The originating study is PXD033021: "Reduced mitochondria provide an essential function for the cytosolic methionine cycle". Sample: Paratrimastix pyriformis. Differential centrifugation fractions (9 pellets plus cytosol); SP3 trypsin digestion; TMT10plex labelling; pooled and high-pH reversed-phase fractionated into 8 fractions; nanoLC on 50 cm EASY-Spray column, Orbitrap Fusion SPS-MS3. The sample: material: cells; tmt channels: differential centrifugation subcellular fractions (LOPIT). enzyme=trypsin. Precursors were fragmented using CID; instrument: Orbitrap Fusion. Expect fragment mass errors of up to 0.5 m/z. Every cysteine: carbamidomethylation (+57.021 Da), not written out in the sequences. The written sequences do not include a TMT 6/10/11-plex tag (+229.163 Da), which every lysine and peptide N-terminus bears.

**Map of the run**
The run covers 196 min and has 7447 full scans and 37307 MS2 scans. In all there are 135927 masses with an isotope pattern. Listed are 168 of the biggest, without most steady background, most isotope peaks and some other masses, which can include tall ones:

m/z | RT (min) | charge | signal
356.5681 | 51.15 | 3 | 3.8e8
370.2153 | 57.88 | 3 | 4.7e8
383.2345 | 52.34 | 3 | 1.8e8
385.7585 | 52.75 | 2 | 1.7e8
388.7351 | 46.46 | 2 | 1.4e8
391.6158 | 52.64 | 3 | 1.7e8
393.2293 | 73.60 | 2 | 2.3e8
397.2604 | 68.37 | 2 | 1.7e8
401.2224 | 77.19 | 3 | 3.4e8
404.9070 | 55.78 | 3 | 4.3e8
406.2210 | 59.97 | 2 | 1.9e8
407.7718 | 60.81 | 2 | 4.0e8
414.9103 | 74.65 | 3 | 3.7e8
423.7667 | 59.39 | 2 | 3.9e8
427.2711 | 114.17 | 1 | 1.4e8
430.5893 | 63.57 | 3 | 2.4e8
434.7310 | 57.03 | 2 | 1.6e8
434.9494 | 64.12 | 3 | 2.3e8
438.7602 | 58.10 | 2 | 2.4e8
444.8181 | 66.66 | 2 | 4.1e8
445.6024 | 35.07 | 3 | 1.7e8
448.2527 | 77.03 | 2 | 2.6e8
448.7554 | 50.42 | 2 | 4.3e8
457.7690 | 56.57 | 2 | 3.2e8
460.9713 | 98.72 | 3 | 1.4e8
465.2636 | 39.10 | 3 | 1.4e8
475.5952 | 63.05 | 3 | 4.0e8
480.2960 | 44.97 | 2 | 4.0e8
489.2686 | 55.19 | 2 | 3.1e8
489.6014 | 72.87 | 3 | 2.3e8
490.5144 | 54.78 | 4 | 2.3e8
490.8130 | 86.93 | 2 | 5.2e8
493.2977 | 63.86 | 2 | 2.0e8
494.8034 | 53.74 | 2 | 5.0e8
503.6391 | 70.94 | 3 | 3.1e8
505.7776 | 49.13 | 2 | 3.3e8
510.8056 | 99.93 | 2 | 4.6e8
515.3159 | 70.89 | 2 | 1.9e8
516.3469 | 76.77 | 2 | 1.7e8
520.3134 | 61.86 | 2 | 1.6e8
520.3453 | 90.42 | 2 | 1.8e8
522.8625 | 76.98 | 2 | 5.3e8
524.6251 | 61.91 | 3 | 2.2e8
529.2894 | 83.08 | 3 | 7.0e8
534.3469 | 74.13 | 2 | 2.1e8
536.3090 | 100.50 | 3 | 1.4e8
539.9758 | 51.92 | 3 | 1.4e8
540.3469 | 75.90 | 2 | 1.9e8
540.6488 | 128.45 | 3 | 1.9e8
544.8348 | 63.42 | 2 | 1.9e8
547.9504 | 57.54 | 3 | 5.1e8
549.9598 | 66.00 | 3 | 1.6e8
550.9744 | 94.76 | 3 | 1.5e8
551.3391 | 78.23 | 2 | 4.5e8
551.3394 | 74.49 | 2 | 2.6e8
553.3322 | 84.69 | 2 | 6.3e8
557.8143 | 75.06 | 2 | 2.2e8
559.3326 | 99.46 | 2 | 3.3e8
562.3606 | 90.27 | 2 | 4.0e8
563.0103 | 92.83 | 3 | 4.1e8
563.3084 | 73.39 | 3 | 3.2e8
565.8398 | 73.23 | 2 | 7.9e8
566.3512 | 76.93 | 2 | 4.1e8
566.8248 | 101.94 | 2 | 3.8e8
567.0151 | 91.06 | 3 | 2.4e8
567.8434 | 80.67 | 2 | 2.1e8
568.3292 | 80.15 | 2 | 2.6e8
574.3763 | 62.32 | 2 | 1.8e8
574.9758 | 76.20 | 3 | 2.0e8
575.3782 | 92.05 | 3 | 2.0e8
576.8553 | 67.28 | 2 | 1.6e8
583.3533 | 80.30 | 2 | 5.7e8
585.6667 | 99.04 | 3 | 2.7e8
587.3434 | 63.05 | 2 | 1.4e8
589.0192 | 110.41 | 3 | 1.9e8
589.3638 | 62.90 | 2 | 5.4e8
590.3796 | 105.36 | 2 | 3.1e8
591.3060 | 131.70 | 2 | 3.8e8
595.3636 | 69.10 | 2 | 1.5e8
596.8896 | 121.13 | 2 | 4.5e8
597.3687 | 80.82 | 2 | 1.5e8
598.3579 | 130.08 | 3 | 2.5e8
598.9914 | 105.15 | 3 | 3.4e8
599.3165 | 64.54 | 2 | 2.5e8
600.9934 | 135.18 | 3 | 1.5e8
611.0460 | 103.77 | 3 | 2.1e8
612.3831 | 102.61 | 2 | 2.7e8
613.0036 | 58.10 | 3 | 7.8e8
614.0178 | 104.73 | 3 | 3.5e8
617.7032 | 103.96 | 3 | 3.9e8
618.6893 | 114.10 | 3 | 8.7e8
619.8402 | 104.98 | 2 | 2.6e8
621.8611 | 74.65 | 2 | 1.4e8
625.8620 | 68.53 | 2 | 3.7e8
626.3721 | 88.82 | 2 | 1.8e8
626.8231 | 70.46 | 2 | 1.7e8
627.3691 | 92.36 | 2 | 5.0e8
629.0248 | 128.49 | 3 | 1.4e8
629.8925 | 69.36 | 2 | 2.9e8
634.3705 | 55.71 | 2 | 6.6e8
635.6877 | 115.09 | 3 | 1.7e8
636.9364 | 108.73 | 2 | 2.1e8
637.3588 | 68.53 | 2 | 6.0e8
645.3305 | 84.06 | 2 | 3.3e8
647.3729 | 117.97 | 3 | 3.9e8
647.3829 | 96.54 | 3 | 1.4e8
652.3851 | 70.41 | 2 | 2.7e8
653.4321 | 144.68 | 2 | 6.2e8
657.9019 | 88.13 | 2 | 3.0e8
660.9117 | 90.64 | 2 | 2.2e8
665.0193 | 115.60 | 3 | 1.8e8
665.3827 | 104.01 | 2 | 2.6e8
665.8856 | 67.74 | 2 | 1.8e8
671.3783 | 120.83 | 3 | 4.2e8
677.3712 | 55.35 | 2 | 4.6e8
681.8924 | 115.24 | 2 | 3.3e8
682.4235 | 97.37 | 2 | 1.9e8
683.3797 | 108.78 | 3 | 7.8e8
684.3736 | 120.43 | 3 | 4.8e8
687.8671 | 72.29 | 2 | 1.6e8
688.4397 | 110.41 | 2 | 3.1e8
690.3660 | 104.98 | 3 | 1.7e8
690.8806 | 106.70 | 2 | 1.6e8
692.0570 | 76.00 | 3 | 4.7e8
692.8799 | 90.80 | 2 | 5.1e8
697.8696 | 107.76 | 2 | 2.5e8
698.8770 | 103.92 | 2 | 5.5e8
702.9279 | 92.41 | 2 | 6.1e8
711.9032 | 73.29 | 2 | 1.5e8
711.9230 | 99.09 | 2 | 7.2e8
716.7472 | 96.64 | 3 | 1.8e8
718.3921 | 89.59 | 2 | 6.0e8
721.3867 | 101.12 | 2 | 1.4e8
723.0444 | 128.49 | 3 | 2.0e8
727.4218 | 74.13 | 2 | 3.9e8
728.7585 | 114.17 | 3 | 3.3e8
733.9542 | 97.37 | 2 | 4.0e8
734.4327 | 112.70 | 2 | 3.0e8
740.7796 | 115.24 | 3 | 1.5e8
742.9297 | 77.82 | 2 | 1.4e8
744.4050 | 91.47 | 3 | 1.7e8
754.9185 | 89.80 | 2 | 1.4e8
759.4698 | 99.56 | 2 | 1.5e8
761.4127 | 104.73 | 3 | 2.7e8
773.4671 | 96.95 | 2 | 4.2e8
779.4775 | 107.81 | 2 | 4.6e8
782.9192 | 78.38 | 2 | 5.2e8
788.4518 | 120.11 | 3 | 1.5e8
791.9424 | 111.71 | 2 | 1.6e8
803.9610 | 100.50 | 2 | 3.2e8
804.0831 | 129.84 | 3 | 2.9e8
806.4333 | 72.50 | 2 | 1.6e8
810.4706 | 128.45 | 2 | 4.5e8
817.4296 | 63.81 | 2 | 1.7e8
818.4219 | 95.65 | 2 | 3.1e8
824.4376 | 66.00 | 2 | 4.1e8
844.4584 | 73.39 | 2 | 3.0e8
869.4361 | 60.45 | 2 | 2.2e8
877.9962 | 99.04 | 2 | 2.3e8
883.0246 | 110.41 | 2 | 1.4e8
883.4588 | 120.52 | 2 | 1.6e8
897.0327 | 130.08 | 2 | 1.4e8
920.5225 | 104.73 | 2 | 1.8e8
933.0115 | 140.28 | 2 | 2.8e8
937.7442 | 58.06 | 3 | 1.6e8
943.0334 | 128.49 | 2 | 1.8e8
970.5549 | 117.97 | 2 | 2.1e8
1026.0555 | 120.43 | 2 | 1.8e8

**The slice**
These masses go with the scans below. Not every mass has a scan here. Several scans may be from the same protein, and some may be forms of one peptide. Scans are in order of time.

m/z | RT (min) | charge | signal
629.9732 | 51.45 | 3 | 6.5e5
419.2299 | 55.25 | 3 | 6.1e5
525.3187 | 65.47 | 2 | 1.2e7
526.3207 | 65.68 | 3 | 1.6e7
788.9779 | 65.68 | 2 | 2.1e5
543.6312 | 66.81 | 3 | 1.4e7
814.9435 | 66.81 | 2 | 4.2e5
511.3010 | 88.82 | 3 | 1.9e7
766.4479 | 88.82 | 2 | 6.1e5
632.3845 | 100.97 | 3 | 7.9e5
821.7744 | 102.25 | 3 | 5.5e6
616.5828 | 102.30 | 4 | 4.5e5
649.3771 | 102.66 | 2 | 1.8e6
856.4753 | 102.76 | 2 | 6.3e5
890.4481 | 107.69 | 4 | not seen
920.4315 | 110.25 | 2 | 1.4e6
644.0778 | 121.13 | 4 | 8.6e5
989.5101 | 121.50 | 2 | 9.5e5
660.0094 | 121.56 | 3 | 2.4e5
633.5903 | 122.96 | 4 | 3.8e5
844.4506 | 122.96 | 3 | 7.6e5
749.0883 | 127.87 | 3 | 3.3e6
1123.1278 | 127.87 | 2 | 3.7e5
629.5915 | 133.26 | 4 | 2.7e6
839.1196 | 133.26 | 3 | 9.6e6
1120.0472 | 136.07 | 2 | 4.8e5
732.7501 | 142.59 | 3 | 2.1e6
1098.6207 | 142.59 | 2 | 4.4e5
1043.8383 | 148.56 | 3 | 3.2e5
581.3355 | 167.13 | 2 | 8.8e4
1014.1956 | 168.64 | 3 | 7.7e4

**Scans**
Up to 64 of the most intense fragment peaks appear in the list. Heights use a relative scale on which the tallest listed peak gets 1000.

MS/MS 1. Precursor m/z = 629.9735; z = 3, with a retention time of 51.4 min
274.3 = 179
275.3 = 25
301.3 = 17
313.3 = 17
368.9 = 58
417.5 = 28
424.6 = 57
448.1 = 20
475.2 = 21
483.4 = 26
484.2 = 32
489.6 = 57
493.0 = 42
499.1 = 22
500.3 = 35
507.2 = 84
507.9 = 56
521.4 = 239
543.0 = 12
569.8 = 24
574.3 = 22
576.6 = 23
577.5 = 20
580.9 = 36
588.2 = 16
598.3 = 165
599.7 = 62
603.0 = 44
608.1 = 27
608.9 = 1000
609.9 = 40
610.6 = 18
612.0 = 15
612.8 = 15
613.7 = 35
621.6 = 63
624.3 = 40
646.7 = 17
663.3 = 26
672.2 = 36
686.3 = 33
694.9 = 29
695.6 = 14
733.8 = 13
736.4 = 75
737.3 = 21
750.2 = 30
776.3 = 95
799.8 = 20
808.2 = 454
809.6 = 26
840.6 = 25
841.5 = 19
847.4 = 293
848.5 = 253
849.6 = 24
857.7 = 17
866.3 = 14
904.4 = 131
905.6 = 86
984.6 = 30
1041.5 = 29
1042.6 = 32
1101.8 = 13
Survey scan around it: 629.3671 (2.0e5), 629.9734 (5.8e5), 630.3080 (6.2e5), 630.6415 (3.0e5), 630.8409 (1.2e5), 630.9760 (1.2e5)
Interpreted peaks: 274.3: y2+, 500.3: y4+, 663.3: y5+, 847.4: y7+, 984.6: y8+, 493.0: y8++, 736.4: b4+, 904.4: b6+, 1041.5: b7+, 521.4: b7++, 569.8: b8++, 694.9: b10++, 808.2: b12++, 737.3: b4+ isotope, 905.6: b6+ isotope
Call: AM[Oxidation]CQPAHPSYPEVR
Match confidence: 0.99

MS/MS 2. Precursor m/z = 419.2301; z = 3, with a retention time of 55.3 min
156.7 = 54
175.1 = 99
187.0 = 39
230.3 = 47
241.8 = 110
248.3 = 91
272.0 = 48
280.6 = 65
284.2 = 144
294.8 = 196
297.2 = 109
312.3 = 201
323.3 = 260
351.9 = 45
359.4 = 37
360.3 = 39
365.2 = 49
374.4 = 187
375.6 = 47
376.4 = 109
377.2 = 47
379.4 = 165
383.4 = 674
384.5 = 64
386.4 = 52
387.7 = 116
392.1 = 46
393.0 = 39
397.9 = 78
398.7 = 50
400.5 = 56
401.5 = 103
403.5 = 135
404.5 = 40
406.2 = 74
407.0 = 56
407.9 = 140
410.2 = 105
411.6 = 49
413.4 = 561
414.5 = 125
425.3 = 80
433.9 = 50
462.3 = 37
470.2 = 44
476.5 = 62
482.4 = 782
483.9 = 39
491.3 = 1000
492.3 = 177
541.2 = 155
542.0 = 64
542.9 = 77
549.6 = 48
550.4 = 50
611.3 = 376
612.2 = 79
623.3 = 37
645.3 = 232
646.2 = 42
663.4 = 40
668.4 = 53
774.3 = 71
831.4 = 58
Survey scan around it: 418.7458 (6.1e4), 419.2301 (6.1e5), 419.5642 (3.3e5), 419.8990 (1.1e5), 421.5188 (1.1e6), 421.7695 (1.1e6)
Interpreted peaks: 175.1: y1+, 312.3: y2+, 425.3: y3+, 482.4: y4+, 241.8: y4++, 611.3: y5+, 668.4: y6+, 383.4: y7++, 491.3: b2+, 294.8: b3++, 645.3: b4+, 323.3: b4++, 774.3: b5+, 387.7: b5++, 831.4: b6+, 541.2: b8++, 413.4: p-H2O+++, 492.3: b2+ isotope, 612.2: y5+ isotope, 646.2: b4+ isotope
Call: FNPGQ[Deamidated]GIHR
Match confidence: 0.99

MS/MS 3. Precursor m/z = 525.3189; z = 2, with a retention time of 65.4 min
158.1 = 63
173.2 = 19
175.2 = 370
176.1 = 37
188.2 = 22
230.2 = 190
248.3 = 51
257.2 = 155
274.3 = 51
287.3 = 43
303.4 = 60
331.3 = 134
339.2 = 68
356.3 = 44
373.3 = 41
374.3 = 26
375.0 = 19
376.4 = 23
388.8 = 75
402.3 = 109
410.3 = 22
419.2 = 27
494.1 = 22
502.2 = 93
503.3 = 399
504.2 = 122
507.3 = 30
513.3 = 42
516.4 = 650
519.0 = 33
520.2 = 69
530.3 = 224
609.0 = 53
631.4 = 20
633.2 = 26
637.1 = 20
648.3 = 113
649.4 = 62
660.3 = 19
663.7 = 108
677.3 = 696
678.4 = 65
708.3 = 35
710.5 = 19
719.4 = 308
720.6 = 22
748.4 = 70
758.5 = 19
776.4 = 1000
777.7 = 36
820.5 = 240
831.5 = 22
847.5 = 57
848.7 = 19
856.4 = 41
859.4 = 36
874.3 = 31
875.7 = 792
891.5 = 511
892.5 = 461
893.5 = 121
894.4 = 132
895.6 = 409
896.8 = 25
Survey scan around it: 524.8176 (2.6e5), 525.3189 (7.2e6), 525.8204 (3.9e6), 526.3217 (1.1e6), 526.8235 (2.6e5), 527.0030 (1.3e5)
Interpreted peaks: 175.2: y1+, 274.3: y2+, 373.3: y3+, 648.3: y5+, 719.4: y6+, 331.3: b1+, 402.3: b2+, 530.3: b3+, 677.3: b4+, 776.4: b5+, 875.7: b6+, 158.1: y1-NH3+, 257.2: y2-NH3+, 356.3: y3-NH3+, 503.3: y4-NH3+, 631.4: y5-NH3+, 513.3: b3-NH3+, 660.3: b4-NH3+, 758.5: b5-H2O+, 502.2: a3+, 748.4: a5+, 847.5: a6+, 516.4: p-H2O++, 504.2: y4-NH3+ isotope, 678.4: b4+ isotope
Call: TAQFVVR
Match confidence: 0.99

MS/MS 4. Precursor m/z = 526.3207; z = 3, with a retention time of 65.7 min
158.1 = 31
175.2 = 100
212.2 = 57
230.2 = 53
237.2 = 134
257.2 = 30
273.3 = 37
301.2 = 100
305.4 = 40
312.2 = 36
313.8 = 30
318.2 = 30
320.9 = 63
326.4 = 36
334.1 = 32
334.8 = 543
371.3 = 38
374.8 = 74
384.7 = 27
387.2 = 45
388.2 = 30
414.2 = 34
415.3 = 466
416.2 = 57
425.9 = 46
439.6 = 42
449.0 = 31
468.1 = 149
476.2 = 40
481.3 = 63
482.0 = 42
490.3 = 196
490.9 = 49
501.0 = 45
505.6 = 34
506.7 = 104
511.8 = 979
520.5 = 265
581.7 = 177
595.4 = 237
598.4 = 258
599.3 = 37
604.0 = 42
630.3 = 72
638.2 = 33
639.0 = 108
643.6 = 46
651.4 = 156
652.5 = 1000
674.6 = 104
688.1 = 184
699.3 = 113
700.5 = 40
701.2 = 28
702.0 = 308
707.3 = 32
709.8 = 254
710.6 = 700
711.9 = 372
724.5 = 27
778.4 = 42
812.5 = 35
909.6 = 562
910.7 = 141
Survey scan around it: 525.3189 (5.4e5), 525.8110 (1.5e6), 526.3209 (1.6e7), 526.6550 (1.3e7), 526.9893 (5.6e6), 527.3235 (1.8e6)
Interpreted peaks: 175.2: y1+, 598.4: y5+, 699.3: y6+, 812.5: y7+, 909.6: y8+, 581.7: y10++, 639.0: y11++, 301.2: b1+, 415.3: b2+, 334.8: b4++, 490.3: b7++, 595.4: b9++, 652.5: b10++, 702.0: b11++, 158.1: y1-NH3+, 651.4: b4-NH3+, 273.3: a1+, 387.2: a2+, 520.5: p-H2O+++, 416.2: b2+ isotope, 599.3: y5+ isotope, 910.7: y8+ isotope
Call: ANPRPLTPLNVR
Match confidence: 0.99

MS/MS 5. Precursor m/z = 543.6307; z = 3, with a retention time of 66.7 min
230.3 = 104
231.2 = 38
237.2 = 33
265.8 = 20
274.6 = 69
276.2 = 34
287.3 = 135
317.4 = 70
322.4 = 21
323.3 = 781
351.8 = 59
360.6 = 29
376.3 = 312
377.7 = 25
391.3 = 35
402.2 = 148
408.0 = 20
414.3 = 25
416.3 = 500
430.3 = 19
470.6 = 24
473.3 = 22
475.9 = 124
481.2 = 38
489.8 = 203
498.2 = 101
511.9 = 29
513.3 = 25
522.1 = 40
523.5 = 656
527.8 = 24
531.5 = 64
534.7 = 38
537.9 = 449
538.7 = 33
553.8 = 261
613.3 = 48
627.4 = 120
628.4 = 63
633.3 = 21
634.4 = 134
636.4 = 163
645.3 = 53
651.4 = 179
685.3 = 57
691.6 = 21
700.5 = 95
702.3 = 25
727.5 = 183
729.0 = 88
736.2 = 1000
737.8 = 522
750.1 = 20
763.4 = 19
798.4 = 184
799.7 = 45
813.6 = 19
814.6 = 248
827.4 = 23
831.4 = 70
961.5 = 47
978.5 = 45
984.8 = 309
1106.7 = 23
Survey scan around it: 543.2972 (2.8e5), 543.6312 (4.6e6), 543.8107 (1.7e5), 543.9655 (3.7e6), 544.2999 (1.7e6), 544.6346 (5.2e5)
Interpreted peaks: 376.3: y1+, 523.5: y2+, 651.4: y3+, 798.4: y4+, 984.8: y6+, 317.4: b1+, 473.3: b2+, 237.2: b2++, 265.8: b3++, 645.3: b4+, 323.3: b4++, 702.3: b5+, 351.8: b5++, 831.4: b6+, 416.3: b6++, 978.5: b7+, 489.8: b7++, 1106.7: b8+, 553.8: b8++, 634.4: y3-NH3+, 513.3: b3-NH3+, 627.4: b9++ or b4-H2O+, 537.9: p-H2O+++
Call: SRGDGEFQFK
Match confidence: 0.99

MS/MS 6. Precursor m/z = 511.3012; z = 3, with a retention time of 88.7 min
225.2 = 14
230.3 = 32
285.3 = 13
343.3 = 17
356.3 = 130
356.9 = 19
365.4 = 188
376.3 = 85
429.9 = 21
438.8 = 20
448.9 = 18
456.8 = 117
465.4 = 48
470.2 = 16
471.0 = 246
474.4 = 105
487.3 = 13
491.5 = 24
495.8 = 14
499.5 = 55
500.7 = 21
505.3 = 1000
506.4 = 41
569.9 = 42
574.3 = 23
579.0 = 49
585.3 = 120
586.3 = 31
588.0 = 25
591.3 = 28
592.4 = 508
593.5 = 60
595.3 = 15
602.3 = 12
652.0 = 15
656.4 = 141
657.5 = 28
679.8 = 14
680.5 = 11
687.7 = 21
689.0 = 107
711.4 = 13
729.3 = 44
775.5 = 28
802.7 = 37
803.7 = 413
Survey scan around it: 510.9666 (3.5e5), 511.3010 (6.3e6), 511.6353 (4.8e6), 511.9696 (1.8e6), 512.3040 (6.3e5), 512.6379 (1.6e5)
Interpreted peaks: 376.3: y1+, 505.3: y2+, 592.4: y3+, 729.3: y4+, 365.4: y4++, 438.8: y5++, 474.4: y6++, 585.3: b3+, 656.4: b4+, 803.7: b5+, 471.0: b6++, 579.0: b8++, 574.3: y3-H2O+, 356.3: y4-H2O++, 506.4: y2+ isotope, 586.3: b3+ isotope, 593.5: y3+ isotope, 657.5: b4+ isotope
Call: LLEAFHSEK
Match confidence: 0.99

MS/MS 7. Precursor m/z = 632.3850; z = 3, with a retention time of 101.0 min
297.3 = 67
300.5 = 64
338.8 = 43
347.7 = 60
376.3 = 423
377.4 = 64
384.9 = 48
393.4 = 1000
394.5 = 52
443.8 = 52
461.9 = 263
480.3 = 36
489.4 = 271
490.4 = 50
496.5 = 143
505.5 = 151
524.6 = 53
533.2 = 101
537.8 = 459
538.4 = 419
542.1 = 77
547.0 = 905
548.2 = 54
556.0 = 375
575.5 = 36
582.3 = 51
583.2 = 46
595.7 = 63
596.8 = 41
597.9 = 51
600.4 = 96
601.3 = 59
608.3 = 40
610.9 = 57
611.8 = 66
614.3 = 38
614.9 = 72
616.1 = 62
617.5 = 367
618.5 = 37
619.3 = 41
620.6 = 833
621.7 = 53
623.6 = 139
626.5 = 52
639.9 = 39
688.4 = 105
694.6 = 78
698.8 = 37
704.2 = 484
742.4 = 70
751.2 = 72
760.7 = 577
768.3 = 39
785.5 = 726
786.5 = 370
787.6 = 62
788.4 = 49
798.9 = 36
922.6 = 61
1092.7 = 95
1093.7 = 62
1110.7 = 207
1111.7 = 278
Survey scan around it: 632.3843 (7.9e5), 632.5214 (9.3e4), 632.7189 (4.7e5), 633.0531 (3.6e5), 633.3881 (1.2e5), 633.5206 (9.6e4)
Interpreted peaks: 376.3: y1+, 489.4: y2+, 617.5: y3+, 688.4: y4+, 785.5: y5+, 393.4: y5++, 443.8: y6++, 480.3: b2+, 297.3: b3++, 694.6: b4+, 922.6: b6+, 461.9: b6++, 505.5: b7++, 1110.7: b8+, 556.0: b8++, 639.9: b10++, 704.2: b11++, 760.7: b12++, 600.4: y3-NH3+, 575.5: b3-H2O+, 496.5: b7-H2O++, 1092.7: b8-H2O+, 547.0: b8-H2O++, 377.4: y1+ isotope, 490.4: y2+ isotope, 618.5: y3+ isotope, 786.5: y5+ isotope, 1093.7: b8-H2O+ isotope
Call: LHITLDSTPAQLK
Match confidence: 0.99

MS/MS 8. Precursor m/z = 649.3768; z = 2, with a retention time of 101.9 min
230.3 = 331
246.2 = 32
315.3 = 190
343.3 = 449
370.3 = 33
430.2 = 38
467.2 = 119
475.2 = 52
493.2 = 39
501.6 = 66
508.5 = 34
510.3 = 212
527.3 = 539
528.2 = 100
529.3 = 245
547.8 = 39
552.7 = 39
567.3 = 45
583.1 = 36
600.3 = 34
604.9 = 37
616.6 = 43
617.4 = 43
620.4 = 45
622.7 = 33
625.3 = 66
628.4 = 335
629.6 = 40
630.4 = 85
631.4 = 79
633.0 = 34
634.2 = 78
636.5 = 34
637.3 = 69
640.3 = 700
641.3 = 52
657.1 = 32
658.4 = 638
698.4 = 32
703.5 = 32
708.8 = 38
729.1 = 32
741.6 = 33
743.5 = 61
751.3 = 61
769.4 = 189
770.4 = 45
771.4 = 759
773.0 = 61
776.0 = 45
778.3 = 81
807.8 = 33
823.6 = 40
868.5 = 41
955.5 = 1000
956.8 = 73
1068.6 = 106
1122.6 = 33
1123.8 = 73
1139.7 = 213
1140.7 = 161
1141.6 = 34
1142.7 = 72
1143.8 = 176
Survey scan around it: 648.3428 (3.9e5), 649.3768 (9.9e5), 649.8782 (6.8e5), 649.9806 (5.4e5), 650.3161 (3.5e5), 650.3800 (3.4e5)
Interpreted peaks: 246.2: y2+, 430.2: y4+, 527.3: y5+, 769.4: y7+, 955.5: y8+, 343.3: b1+, 529.3: b2+, 658.4: b3+, 771.4: b4+, 868.5: b5+, 1123.8: b8+, 510.3: y5-NH3+, 751.3: y7-H2O+, 315.3: a1+, 630.4: a3+, 743.5: a4+, 528.2: y5+ isotope, 770.4: y7+ isotope
Call: IWEIPPSAR
Match confidence: 0.99

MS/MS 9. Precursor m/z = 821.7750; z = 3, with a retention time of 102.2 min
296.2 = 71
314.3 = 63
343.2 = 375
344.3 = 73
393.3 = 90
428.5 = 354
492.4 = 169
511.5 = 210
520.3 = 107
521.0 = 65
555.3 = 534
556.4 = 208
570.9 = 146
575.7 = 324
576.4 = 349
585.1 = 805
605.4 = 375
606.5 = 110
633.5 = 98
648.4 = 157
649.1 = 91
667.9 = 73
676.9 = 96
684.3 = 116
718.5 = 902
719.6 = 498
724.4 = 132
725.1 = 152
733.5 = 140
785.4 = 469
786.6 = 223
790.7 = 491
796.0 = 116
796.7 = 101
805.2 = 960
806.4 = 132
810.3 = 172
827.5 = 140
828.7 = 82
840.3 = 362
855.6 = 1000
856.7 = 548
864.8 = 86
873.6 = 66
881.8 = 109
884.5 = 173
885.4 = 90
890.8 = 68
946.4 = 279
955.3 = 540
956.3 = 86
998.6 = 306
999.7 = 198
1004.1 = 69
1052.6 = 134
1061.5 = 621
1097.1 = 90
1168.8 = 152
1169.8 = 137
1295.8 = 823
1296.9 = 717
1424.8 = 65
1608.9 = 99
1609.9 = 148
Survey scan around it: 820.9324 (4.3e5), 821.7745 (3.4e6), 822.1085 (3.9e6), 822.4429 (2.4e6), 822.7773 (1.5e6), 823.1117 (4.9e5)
Interpreted peaks: 343.2: y3+, 555.3: y5+, 684.3: y6+, 785.4: y7+, 884.5: y8+, 998.6: y9+, 1295.8: y12+, 648.4: y12++, 1424.8: y13+, 1608.9: y15+, 805.2: y15++, 873.6: y16++, 393.3: b1+, 492.4: b2+, 605.4: b3+, 718.5: b4+, 855.6: b5+, 428.5: b5++, 520.3: b7++, 1168.8: b8+, 585.1: b8++, 633.5: b9++, 676.9: b10++, 733.5: b11++, 790.7: b12++, 840.3: b13++, 890.8: b14++, 955.3: b15++, 1061.5: b17++, 1097.1: b18++, 796.0: y15-H2O++, 667.9: b10-H2O++, 724.4: b11-H2O++, 827.5: a5+, 606.5: b3+ isotope, 719.6: b4+ isotope, 856.7: b5+ isotope, 885.4: y8+ isotope, 999.7: y9+ isotope, 1169.8: b8+ isotope, 1296.9: y12+ isotope
Call: YVIIHPSEPSLNVTEPDAPR
Match confidence: 0.99

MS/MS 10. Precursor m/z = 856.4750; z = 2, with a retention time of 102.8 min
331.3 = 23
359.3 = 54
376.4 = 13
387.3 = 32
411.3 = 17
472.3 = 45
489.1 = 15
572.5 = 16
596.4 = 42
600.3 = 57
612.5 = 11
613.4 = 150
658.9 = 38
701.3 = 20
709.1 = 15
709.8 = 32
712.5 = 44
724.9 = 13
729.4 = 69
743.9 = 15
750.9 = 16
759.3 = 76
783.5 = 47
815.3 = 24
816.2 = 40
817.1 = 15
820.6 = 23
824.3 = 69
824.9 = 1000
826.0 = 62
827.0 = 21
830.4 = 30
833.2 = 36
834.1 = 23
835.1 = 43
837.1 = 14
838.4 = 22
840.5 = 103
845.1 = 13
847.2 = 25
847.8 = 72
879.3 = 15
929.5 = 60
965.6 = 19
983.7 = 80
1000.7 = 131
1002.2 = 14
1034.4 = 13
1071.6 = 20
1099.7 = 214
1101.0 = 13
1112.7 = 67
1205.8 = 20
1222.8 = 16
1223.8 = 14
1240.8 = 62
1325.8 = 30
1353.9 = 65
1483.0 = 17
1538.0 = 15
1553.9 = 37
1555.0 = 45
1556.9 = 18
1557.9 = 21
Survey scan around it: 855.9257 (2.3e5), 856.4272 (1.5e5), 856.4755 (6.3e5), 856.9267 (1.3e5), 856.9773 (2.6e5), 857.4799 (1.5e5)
Interpreted peaks: 387.3: y3+, 613.4: y5+, 783.5: y7+, 1112.7: y10+, 1240.8: y11+, 1353.9: y12+, 359.3: b1+, 472.3: b2+, 600.3: b3+, 729.4: b4+, 929.5: b6+, 1000.7: b7+, 1099.7: b8+, 1325.8: b10+, 596.4: y5-NH3+, 840.5: b5-H2O+, 331.3: a1+, 830.4: a5+
Call: ELQEEAAVPELVR
Match confidence: 0.99

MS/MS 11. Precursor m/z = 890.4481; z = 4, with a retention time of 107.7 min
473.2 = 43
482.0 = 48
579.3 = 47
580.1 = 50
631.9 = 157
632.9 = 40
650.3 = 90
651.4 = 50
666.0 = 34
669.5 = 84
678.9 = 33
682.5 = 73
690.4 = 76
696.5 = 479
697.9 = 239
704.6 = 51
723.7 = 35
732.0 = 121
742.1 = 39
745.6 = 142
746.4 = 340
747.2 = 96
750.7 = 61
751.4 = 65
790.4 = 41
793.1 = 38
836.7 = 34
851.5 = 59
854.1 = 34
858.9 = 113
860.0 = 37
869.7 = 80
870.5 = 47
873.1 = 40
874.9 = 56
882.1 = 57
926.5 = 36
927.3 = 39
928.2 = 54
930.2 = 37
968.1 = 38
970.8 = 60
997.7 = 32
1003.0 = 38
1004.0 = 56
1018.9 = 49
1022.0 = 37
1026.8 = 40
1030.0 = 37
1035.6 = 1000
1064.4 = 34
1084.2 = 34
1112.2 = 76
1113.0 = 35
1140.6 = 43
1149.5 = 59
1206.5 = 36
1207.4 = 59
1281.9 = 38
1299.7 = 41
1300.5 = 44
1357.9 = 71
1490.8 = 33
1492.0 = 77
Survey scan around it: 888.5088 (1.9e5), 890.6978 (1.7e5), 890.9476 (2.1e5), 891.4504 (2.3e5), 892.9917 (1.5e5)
Interpreted peaks: 927.3: y8+, 669.5: y13++, 1206.5: y23++, 1299.7: y24++, 579.3: b3+, 650.3: b4+, 631.9: b9++, 696.5: b10++, 746.4: b11++, 930.2: b15++, 1030.0: b17++, 651.4: b4+ isotope
Call: VLHAPVDWDEVPAEATVYGPGAQPM[Oxidation]THAQAR
Match confidence: 0.90

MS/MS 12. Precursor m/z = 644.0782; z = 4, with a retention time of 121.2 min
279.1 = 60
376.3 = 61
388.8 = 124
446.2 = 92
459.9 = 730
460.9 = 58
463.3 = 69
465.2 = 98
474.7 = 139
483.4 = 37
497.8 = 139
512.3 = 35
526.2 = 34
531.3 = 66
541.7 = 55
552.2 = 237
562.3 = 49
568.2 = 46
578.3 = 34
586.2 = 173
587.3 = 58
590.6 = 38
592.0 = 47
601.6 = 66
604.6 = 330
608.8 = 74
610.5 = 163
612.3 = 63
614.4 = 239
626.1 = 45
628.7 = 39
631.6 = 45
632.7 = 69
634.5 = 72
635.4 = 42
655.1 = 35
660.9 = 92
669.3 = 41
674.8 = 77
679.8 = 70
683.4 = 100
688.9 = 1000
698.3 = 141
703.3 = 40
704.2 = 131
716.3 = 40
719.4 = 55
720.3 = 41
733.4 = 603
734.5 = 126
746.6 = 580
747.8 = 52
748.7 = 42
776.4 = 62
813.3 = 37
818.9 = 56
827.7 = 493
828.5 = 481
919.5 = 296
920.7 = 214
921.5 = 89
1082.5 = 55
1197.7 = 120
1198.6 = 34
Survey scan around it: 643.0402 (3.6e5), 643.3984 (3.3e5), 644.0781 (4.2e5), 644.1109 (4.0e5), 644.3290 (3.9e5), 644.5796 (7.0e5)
Interpreted peaks: 776.4: y6+, 388.8: y6++, 446.2: y7++, 474.7: y8++, 531.3: y9++, 604.6: y10++, 688.9: y12++, 459.9: y12+++, 746.6: y13++, 827.7: y14++, 552.2: y14+++, 614.4: y15+++, 586.2: b3+, 733.4: b4+, 919.5: b5+, 1082.5: b6+, 1197.7: b7+, 683.4: b9++, 568.2: b3-H2O+, 716.3: b4-NH3+, 587.3: b3+ isotope, 734.5: b4+ isotope, 920.7: b5+ isotope, 1198.6: b7+ isotope
Call: IDQFWYDPAFLGN[Deamidated]HNPRPR
Match confidence: 0.95

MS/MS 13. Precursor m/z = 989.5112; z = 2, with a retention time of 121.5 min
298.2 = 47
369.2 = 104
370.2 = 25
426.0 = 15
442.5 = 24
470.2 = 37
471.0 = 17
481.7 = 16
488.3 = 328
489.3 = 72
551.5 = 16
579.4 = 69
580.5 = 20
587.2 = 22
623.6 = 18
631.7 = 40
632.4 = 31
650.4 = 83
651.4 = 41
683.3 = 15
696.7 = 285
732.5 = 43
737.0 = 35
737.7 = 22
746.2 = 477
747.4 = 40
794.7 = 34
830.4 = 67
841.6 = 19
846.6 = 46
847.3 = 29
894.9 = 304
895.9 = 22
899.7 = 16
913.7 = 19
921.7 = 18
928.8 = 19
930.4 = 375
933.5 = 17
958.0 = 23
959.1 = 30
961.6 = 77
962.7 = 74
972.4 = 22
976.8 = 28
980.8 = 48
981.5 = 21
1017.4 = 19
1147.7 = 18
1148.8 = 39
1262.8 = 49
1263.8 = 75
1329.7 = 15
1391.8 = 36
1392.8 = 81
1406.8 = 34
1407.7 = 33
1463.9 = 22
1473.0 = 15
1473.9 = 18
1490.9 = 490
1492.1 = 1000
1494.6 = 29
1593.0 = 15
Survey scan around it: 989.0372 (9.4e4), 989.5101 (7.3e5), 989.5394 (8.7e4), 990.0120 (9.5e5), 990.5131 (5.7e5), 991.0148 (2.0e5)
Compared with scan 11, this peptide measures about 1580.76 Da lighter. Shared peaks include scan 11's b3+, b4+, b10++, b11++ and b15++.
Interpreted peaks: 488.3: y5+, 587.2: y6+, 442.5: b2+, 579.4: b3+, 650.4: b4+, 846.6: b6+, 961.6: b7+, 1147.7: b8+, 1262.8: b9+, 1391.8: b10+, 696.7: b10++, 1490.9: b11+, 746.2: b11++, 894.9: b14++, 930.4: b15++, 470.2: y5-H2O+, 632.4: b4-H2O+, 489.3: y5+ isotope, 580.5: b3+ isotope, 651.4: b4+ isotope
Call: VLHAPVDWDEVPAEAT
Match confidence: 0.99

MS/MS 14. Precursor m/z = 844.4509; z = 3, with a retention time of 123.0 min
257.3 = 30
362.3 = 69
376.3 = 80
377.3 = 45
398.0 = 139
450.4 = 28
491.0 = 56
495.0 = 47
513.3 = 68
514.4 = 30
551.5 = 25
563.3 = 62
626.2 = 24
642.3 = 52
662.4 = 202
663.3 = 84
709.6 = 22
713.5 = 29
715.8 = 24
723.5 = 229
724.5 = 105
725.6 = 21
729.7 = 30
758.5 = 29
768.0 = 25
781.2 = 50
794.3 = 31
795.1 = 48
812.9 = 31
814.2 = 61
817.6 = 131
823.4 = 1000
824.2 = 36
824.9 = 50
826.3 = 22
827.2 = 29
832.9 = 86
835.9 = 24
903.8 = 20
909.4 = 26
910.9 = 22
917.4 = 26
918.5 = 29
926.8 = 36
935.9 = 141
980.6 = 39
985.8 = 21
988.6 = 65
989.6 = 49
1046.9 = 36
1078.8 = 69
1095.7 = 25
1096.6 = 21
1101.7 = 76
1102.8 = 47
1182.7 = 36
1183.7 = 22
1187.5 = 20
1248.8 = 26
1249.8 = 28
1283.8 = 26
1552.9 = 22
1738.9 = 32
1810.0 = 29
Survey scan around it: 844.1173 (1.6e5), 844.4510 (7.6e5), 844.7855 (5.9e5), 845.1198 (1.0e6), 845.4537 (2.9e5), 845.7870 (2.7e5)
Interpreted peaks: 376.3: y1+, 513.3: y2+, 257.3: y2++, 723.5: y4+, 362.3: y4++, 398.0: y5++, 909.4: y6+, 980.6: y7+, 491.0: y7++, 1095.7: y8+, 1182.7: y9+, 1283.8: y10+, 642.3: y10++, 935.9: y16++, 563.3: b2+, 662.4: b3+, 917.4: b6+, 988.6: b7+, 1101.7: b8+, 1248.8: b9+, 514.4: y2+ isotope, 663.3: b3+ isotope, 724.5: y4+ isotope, 989.6: b7+ isotope, 1096.6: y8+ isotope, 1102.8: b8+ isotope, 1183.7: y9+ isotope
Call: FWVPSAALM[Oxidation]TSDADAPIHK
Match confidence: 0.99

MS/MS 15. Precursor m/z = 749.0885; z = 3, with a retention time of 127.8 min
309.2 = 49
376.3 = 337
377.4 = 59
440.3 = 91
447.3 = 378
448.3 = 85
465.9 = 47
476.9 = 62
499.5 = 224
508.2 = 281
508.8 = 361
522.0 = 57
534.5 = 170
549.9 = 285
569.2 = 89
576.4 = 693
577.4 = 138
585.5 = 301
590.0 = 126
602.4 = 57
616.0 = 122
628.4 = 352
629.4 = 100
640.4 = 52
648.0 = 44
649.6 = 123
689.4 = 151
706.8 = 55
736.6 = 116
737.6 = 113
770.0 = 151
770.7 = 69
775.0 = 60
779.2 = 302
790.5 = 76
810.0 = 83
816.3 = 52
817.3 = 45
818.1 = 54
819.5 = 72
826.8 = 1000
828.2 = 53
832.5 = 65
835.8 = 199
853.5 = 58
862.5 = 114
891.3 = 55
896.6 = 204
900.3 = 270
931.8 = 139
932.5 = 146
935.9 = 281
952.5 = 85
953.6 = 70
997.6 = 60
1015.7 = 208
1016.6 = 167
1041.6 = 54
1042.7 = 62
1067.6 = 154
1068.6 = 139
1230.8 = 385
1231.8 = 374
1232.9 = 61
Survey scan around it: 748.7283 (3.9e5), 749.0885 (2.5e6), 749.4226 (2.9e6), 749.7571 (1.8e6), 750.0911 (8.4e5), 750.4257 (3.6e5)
Interpreted peaks: 376.3: y1+, 447.3: y2+, 576.4: y3+, 689.4: y4+, 790.5: y5+, 1015.7: y7+, 508.8: y7++, 590.0: y8++, 628.4: b4+, 853.5: b6+, 952.5: b7+, 1067.6: b8+, 534.5: b8++, 1230.8: b9+, 616.0: b9++, 779.2: b12++, 835.8: b13++, 900.3: b14++, 935.9: b15++, 997.6: y7-H2O+, 440.3: b2-H2O+, 770.0: b12-H2O++, 377.4: y1+ isotope, 448.3: y2+ isotope, 577.4: y3+ isotope, 629.4: b4+ isotope, 1016.6: y7+ isotope, 1231.8: b9+ isotope
Call: LN[Deamidated]GLPQVDYPQTLEAK
Match confidence: 0.90
Lower-ranked matches: LNGLPQ[Deamidated]VDYPQTLEAK (0.05)
Positional isomers that this scan does not fully resolve.

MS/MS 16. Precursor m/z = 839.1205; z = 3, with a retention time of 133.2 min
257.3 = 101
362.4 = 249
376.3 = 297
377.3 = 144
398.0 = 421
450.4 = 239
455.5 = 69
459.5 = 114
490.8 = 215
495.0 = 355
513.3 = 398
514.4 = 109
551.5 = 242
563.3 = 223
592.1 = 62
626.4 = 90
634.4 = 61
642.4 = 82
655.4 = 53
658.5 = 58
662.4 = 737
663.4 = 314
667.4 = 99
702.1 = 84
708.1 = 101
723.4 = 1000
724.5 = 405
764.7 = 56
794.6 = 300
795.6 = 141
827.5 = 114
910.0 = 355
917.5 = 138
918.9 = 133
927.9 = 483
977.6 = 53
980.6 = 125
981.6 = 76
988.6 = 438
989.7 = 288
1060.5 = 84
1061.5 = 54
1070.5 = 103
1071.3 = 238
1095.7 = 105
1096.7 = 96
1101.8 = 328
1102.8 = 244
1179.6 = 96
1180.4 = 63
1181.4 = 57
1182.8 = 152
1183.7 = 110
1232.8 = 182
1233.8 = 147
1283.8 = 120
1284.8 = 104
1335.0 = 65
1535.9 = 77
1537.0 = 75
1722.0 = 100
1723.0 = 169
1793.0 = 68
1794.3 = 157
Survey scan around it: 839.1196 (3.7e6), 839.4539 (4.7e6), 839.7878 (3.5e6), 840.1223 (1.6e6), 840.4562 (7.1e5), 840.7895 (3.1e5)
Relative to scan 14, this peptide measures about 15.99 Da lighter. The peaks in common include scan 14's y4++, y5++, y7+, y7++, y8+, y9+, y10+ and y10++. Shifted by that mass, divided by the ion's charge: that scan's b9+ to 1232.8, y16++ to 927.9.
Interpreted peaks: 376.3: y1+, 513.3: y2+, 257.3: y2++, 626.4: y3+, 723.4: y4+, 362.4: y4++, 794.6: y5+, 398.0: y5++, 455.5: y6++, 980.6: y7+, 490.8: y7++, 1095.7: y8+, 1182.8: y9+, 592.1: y9++, 1283.8: y10+, 642.4: y10++, 708.1: y11++, 764.7: y12++, 927.9: y16++, 563.3: b2+, 662.4: b3+, 917.5: b6+, 459.5: b6++, 988.6: b7+, 495.0: b7++, 1101.8: b8+, 1232.8: b9+, 667.4: b10++, 1535.9: b12+, 1722.0: b14+, 1793.0: b15+, 658.5: b10-H2O++, 702.1: b11-H2O++, 634.4: a3+, 551.5: b8++ or y14-H2O+++, 1070.5: y18++ or b18++, 514.4: y2+ isotope, 663.4: b3+ isotope, 724.5: y4+ isotope, 795.6: y5+ isotope, 981.6: y7+ isotope, 989.7: b7+ isotope, 1102.8: b8+ isotope, 1183.7: y9+ isotope, 1233.8: b9+ isotope, 1284.8: y10+ isotope, 1537.0: b12+ isotope
Call: FWVPSAALMTSDADAPIHK
Match confidence: 0.99

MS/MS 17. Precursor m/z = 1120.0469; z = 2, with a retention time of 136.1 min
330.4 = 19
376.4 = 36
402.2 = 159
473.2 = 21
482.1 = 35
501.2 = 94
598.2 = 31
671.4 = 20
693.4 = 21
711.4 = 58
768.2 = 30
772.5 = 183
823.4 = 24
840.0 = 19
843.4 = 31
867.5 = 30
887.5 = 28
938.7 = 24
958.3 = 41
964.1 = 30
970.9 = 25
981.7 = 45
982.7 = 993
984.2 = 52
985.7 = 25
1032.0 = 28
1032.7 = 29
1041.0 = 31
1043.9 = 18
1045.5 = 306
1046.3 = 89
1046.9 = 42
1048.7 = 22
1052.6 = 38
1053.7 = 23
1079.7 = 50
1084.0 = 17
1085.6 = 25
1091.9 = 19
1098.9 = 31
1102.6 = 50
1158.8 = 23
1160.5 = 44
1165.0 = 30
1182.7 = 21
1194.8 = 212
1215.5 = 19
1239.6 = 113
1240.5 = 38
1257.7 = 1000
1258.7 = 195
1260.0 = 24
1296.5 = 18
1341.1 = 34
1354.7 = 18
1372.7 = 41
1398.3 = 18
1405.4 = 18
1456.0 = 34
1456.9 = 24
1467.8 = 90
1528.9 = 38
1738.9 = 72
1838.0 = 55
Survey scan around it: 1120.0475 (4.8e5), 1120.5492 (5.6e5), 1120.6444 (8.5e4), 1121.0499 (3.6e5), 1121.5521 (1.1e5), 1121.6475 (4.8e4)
Interpreted peaks: 671.4: y4+, 772.5: y5+, 887.5: y6+, 1045.5: y8+, 1160.5: y9+, 1257.7: y10+, 1372.7: y11+, 1528.9: y13+, 1738.9: y15+, 1838.0: y16+, 402.2: b2+, 501.2: b3+, 711.4: b5+, 867.5: b7+, 982.7: b8+, 1079.7: b9+, 1194.8: b10+, 1467.8: b13+, 1239.6: y10-H2O+, 1354.7: y11-H2O+, 693.4: b5-H2O+, 1046.3: y8+ isotope, 1258.7: y10+ isotope
Call: GDVPIGVDPN[Deamidated]SADTWYFR
Match confidence: 0.99

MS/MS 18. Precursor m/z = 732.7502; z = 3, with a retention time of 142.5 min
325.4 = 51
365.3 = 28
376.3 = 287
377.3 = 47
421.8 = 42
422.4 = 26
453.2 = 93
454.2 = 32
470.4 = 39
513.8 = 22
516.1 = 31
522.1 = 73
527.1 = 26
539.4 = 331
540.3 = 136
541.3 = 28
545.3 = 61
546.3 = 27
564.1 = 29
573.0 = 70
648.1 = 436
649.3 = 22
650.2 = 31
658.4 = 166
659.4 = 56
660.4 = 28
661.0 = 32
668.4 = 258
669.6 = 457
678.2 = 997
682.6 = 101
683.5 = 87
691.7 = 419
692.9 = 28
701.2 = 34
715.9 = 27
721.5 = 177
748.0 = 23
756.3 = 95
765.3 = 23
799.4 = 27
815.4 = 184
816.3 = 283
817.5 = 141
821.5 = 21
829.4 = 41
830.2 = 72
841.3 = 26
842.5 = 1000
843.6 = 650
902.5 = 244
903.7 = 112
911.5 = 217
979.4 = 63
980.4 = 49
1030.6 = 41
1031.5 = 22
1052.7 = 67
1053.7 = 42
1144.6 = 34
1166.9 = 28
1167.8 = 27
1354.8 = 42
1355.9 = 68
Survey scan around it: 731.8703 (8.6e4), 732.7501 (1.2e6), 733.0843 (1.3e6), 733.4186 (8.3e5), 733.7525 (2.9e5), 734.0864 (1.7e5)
Interpreted peaks: 376.3: y1+, 539.4: y2+, 668.4: y3+, 815.4: y4+, 902.5: y5+, 1030.6: y6+, 1144.6: y7+, 573.0: y7++, 1354.8: y9+, 678.2: y9++, 545.3: b3+, 658.4: b4+, 842.5: b6+, 470.4: b7++, 1052.7: b8+, 648.1: b10++, 691.7: b11++, 682.6: b11-H2O++, 377.3: y1+ isotope, 540.3: y2+ isotope, 546.3: b3+ isotope, 659.4: b4+ isotope, 843.6: b6+ isotope, 903.7: y5+ isotope, 1031.5: y6+ isotope, 1053.7: b8+ isotope
Call: SLDIALPLNQSFEYK
Match confidence: 0.99

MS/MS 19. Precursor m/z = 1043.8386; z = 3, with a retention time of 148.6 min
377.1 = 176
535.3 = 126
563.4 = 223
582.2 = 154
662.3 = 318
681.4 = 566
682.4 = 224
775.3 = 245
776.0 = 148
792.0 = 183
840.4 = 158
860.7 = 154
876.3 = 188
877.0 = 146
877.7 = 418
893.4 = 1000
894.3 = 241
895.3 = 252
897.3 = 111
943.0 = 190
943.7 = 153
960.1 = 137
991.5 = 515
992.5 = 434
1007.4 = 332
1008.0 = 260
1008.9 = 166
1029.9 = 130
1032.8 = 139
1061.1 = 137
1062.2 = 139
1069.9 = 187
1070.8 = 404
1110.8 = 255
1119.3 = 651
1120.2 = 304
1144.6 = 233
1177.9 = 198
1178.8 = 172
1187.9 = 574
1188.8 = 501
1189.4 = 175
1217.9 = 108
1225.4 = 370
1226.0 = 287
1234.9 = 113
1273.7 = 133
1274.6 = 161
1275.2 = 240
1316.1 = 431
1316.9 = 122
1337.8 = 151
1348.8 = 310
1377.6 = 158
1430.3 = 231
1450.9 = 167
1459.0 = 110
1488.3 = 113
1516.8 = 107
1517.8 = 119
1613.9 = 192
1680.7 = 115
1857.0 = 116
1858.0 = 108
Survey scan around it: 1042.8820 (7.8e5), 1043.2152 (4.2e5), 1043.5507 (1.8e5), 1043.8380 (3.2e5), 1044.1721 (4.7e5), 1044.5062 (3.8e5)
Interpreted peaks: 582.2: y4+, 681.4: y5+, 893.4: y7+, 1007.4: y8+, 1144.6: y9+, 1273.7: y10+, 1516.8: y12+, 840.4: y13++, 897.3: y14++, 1069.9: y17++, 1177.9: y19++, 1234.9: y20++, 1377.6: y22++, 377.1: b1+, 563.4: b2+, 662.3: b3+, 775.3: b4+, 991.5: b6+, 1613.9: b11+, 1857.0: b13+, 1062.2: b15++, 1119.3: b16++, 1225.4: b18++, 1274.6: b19++, 1061.1: y17-H2O++, 535.3: a2+, 876.3: b5+ or y7-NH3+, 682.4: y5+ isotope, 894.3: y7+ isotope, 1517.8: y12+ isotope, 1858.0: b13+ isotope
Call: FWVLTN[Deamidated]SVCLYQDEHNPDVFYPR
Match confidence: 0.90

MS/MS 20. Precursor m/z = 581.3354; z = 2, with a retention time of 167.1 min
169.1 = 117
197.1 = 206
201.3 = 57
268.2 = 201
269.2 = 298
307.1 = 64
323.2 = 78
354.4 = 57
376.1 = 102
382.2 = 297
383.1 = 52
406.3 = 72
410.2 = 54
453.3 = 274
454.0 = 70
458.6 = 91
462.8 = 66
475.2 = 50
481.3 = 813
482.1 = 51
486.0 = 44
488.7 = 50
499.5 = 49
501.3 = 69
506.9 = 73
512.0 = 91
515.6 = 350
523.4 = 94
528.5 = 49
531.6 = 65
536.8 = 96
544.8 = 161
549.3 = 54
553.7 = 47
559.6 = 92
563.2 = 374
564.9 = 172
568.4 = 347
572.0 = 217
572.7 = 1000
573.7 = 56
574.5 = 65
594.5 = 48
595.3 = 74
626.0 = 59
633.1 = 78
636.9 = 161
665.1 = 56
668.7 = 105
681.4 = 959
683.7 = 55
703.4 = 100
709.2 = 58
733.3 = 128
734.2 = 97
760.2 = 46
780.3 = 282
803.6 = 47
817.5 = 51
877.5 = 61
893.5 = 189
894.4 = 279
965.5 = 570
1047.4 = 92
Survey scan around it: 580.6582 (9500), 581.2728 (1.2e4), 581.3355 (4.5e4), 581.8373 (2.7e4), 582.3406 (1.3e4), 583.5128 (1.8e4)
Interpreted peaks: no assignments
Call: no peptide assigned

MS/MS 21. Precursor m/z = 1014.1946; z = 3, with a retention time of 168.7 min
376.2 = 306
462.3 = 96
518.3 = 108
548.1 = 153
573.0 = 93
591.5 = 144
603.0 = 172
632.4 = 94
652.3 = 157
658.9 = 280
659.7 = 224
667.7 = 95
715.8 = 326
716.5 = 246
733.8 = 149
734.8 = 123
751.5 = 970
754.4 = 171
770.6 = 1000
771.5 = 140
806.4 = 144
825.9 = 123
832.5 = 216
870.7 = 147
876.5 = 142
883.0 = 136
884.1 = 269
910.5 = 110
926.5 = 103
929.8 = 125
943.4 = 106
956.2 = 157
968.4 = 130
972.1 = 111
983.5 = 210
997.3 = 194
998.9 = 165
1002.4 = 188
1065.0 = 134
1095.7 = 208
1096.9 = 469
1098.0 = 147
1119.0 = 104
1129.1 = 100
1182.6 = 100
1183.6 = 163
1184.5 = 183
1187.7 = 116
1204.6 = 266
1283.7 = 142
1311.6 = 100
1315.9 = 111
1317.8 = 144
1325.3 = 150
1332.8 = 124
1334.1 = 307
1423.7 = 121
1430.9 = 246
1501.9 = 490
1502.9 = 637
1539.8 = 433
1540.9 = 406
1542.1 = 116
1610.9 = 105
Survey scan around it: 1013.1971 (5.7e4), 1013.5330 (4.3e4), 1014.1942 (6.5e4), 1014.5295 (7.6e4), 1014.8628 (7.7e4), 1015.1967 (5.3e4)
Interpreted peaks: no assignments
Call: unknown

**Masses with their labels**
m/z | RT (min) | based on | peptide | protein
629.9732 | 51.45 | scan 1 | AM[Oxidation]CQPAHPSYPEVR | 4-alpha-glucanotransferase (A0ABQ8UTR8)
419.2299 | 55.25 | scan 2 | FNPGQ[Deamidated]GIHR | 4-alpha-glucanotransferase (A0ABQ8UTR8)
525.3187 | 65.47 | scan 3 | TAQFVVR | 4-alpha-glucanotransferase (A0ABQ8UTR8)
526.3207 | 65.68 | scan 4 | ANPRPLTPLNVR | 4-alpha-glucanotransferase (A0ABQ8UTR8)
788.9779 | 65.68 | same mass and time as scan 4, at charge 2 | ANPRPLTPLNVR | 4-alpha-glucanotransferase (A0ABQ8UTR8)
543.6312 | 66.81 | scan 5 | SRGDGEFQFK | 4-alpha-glucanotransferase (A0ABQ8UTR8)
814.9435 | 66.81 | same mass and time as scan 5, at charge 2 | SRGDGEFQFK | 4-alpha-glucanotransferase (A0ABQ8UTR8)
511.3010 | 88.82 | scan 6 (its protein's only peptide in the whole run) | LLEAFHSEK | Proteasome subunit alpha type (A0ABQ8UAK2) (rests on one peptide)
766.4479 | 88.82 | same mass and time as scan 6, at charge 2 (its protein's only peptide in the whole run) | LLEAFHSEK | Proteasome subunit alpha type (A0ABQ8UAK2) (rests on one peptide)
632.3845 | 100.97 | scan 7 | LHITLDSTPAQLK | 4-alpha-glucanotransferase (A0ABQ8UTR8)
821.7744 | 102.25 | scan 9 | YVIIHPSEPSLNVTEPDAPR | 4-alpha-glucanotransferase (A0ABQ8UTR8)
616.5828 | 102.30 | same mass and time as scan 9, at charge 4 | YVIIHPSEPSLNVTEPDAPR | 4-alpha-glucanotransferase (A0ABQ8UTR8)
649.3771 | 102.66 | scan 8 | IWEIPPSAR | 4-alpha-glucanotransferase (A0ABQ8UTR8)
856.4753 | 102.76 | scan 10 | ELQEEAAVPELVR | 4-alpha-glucanotransferase (A0ABQ8UTR8)
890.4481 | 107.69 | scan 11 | VLHAPVDWDEVPAEATVYGPGAQPM[Oxidation]THAQAR | 4-alpha-glucanotransferase (A0ABQ8UTR8)
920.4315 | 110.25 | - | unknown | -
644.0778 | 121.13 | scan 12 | IDQFWYDPAFLGN[Deamidated]HNPRPR | 4-alpha-glucanotransferase (A0ABQ8UTR8)
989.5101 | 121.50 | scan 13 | VLHAPVDWDEVPAEAT | 4-alpha-glucanotransferase (A0ABQ8UTR8)
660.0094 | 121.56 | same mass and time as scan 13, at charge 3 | VLHAPVDWDEVPAEAT | 4-alpha-glucanotransferase (A0ABQ8UTR8)
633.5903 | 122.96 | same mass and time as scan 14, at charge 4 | FWVPSAALM[Oxidation]TSDADAPIHK | 4-alpha-glucanotransferase (A0ABQ8UTR8)
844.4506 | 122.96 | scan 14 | FWVPSAALM[Oxidation]TSDADAPIHK | 4-alpha-glucanotransferase (A0ABQ8UTR8)
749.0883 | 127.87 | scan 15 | LN[Deamidated]GLPQVDYPQTLEAK (site uncertain) | 4-alpha-glucanotransferase (A0ABQ8UTR8)
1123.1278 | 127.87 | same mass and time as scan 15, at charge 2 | LN[Deamidated]GLPQVDYPQTLEAK (site uncertain) | 4-alpha-glucanotransferase (A0ABQ8UTR8)
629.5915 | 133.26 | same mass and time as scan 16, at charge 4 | FWVPSAALMTSDADAPIHK | 4-alpha-glucanotransferase (A0ABQ8UTR8)
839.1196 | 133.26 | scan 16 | FWVPSAALMTSDADAPIHK | 4-alpha-glucanotransferase (A0ABQ8UTR8)
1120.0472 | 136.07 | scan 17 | GDVPIGVDPN[Deamidated]SADTWYFR | 4-alpha-glucanotransferase (A0ABQ8UTR8)
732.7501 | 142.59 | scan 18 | SLDIALPLNQSFEYK | 4-alpha-glucanotransferase (A0ABQ8UTR8)
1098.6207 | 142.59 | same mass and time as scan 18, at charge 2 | SLDIALPLNQSFEYK | 4-alpha-glucanotransferase (A0ABQ8UTR8)
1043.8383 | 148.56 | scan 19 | FWVLTN[Deamidated]SVCLYQDEHNPDVFYPR | 4-alpha-glucanotransferase (A0ABQ8UTR8)
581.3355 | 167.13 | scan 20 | unknown | -
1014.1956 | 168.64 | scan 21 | unknown | -

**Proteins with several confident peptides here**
- Scans 1, 2, 3, 4, 5, 7, 8, 9, 10, 11, 12, 13, 14, 15, 16, 17, 18 and 19: 17 peptides of 4-alpha-glucanotransferase (PAPYR_1866, A0ABQ8UTR8). These scans cover residues 97-111, 171-182, 214-232, 248-298, 309-315, 426-441, 499-525, 554-571, 637-645, 652-660, 704-713, 730-742, 751-773 and 918-936 of its 1027 residues.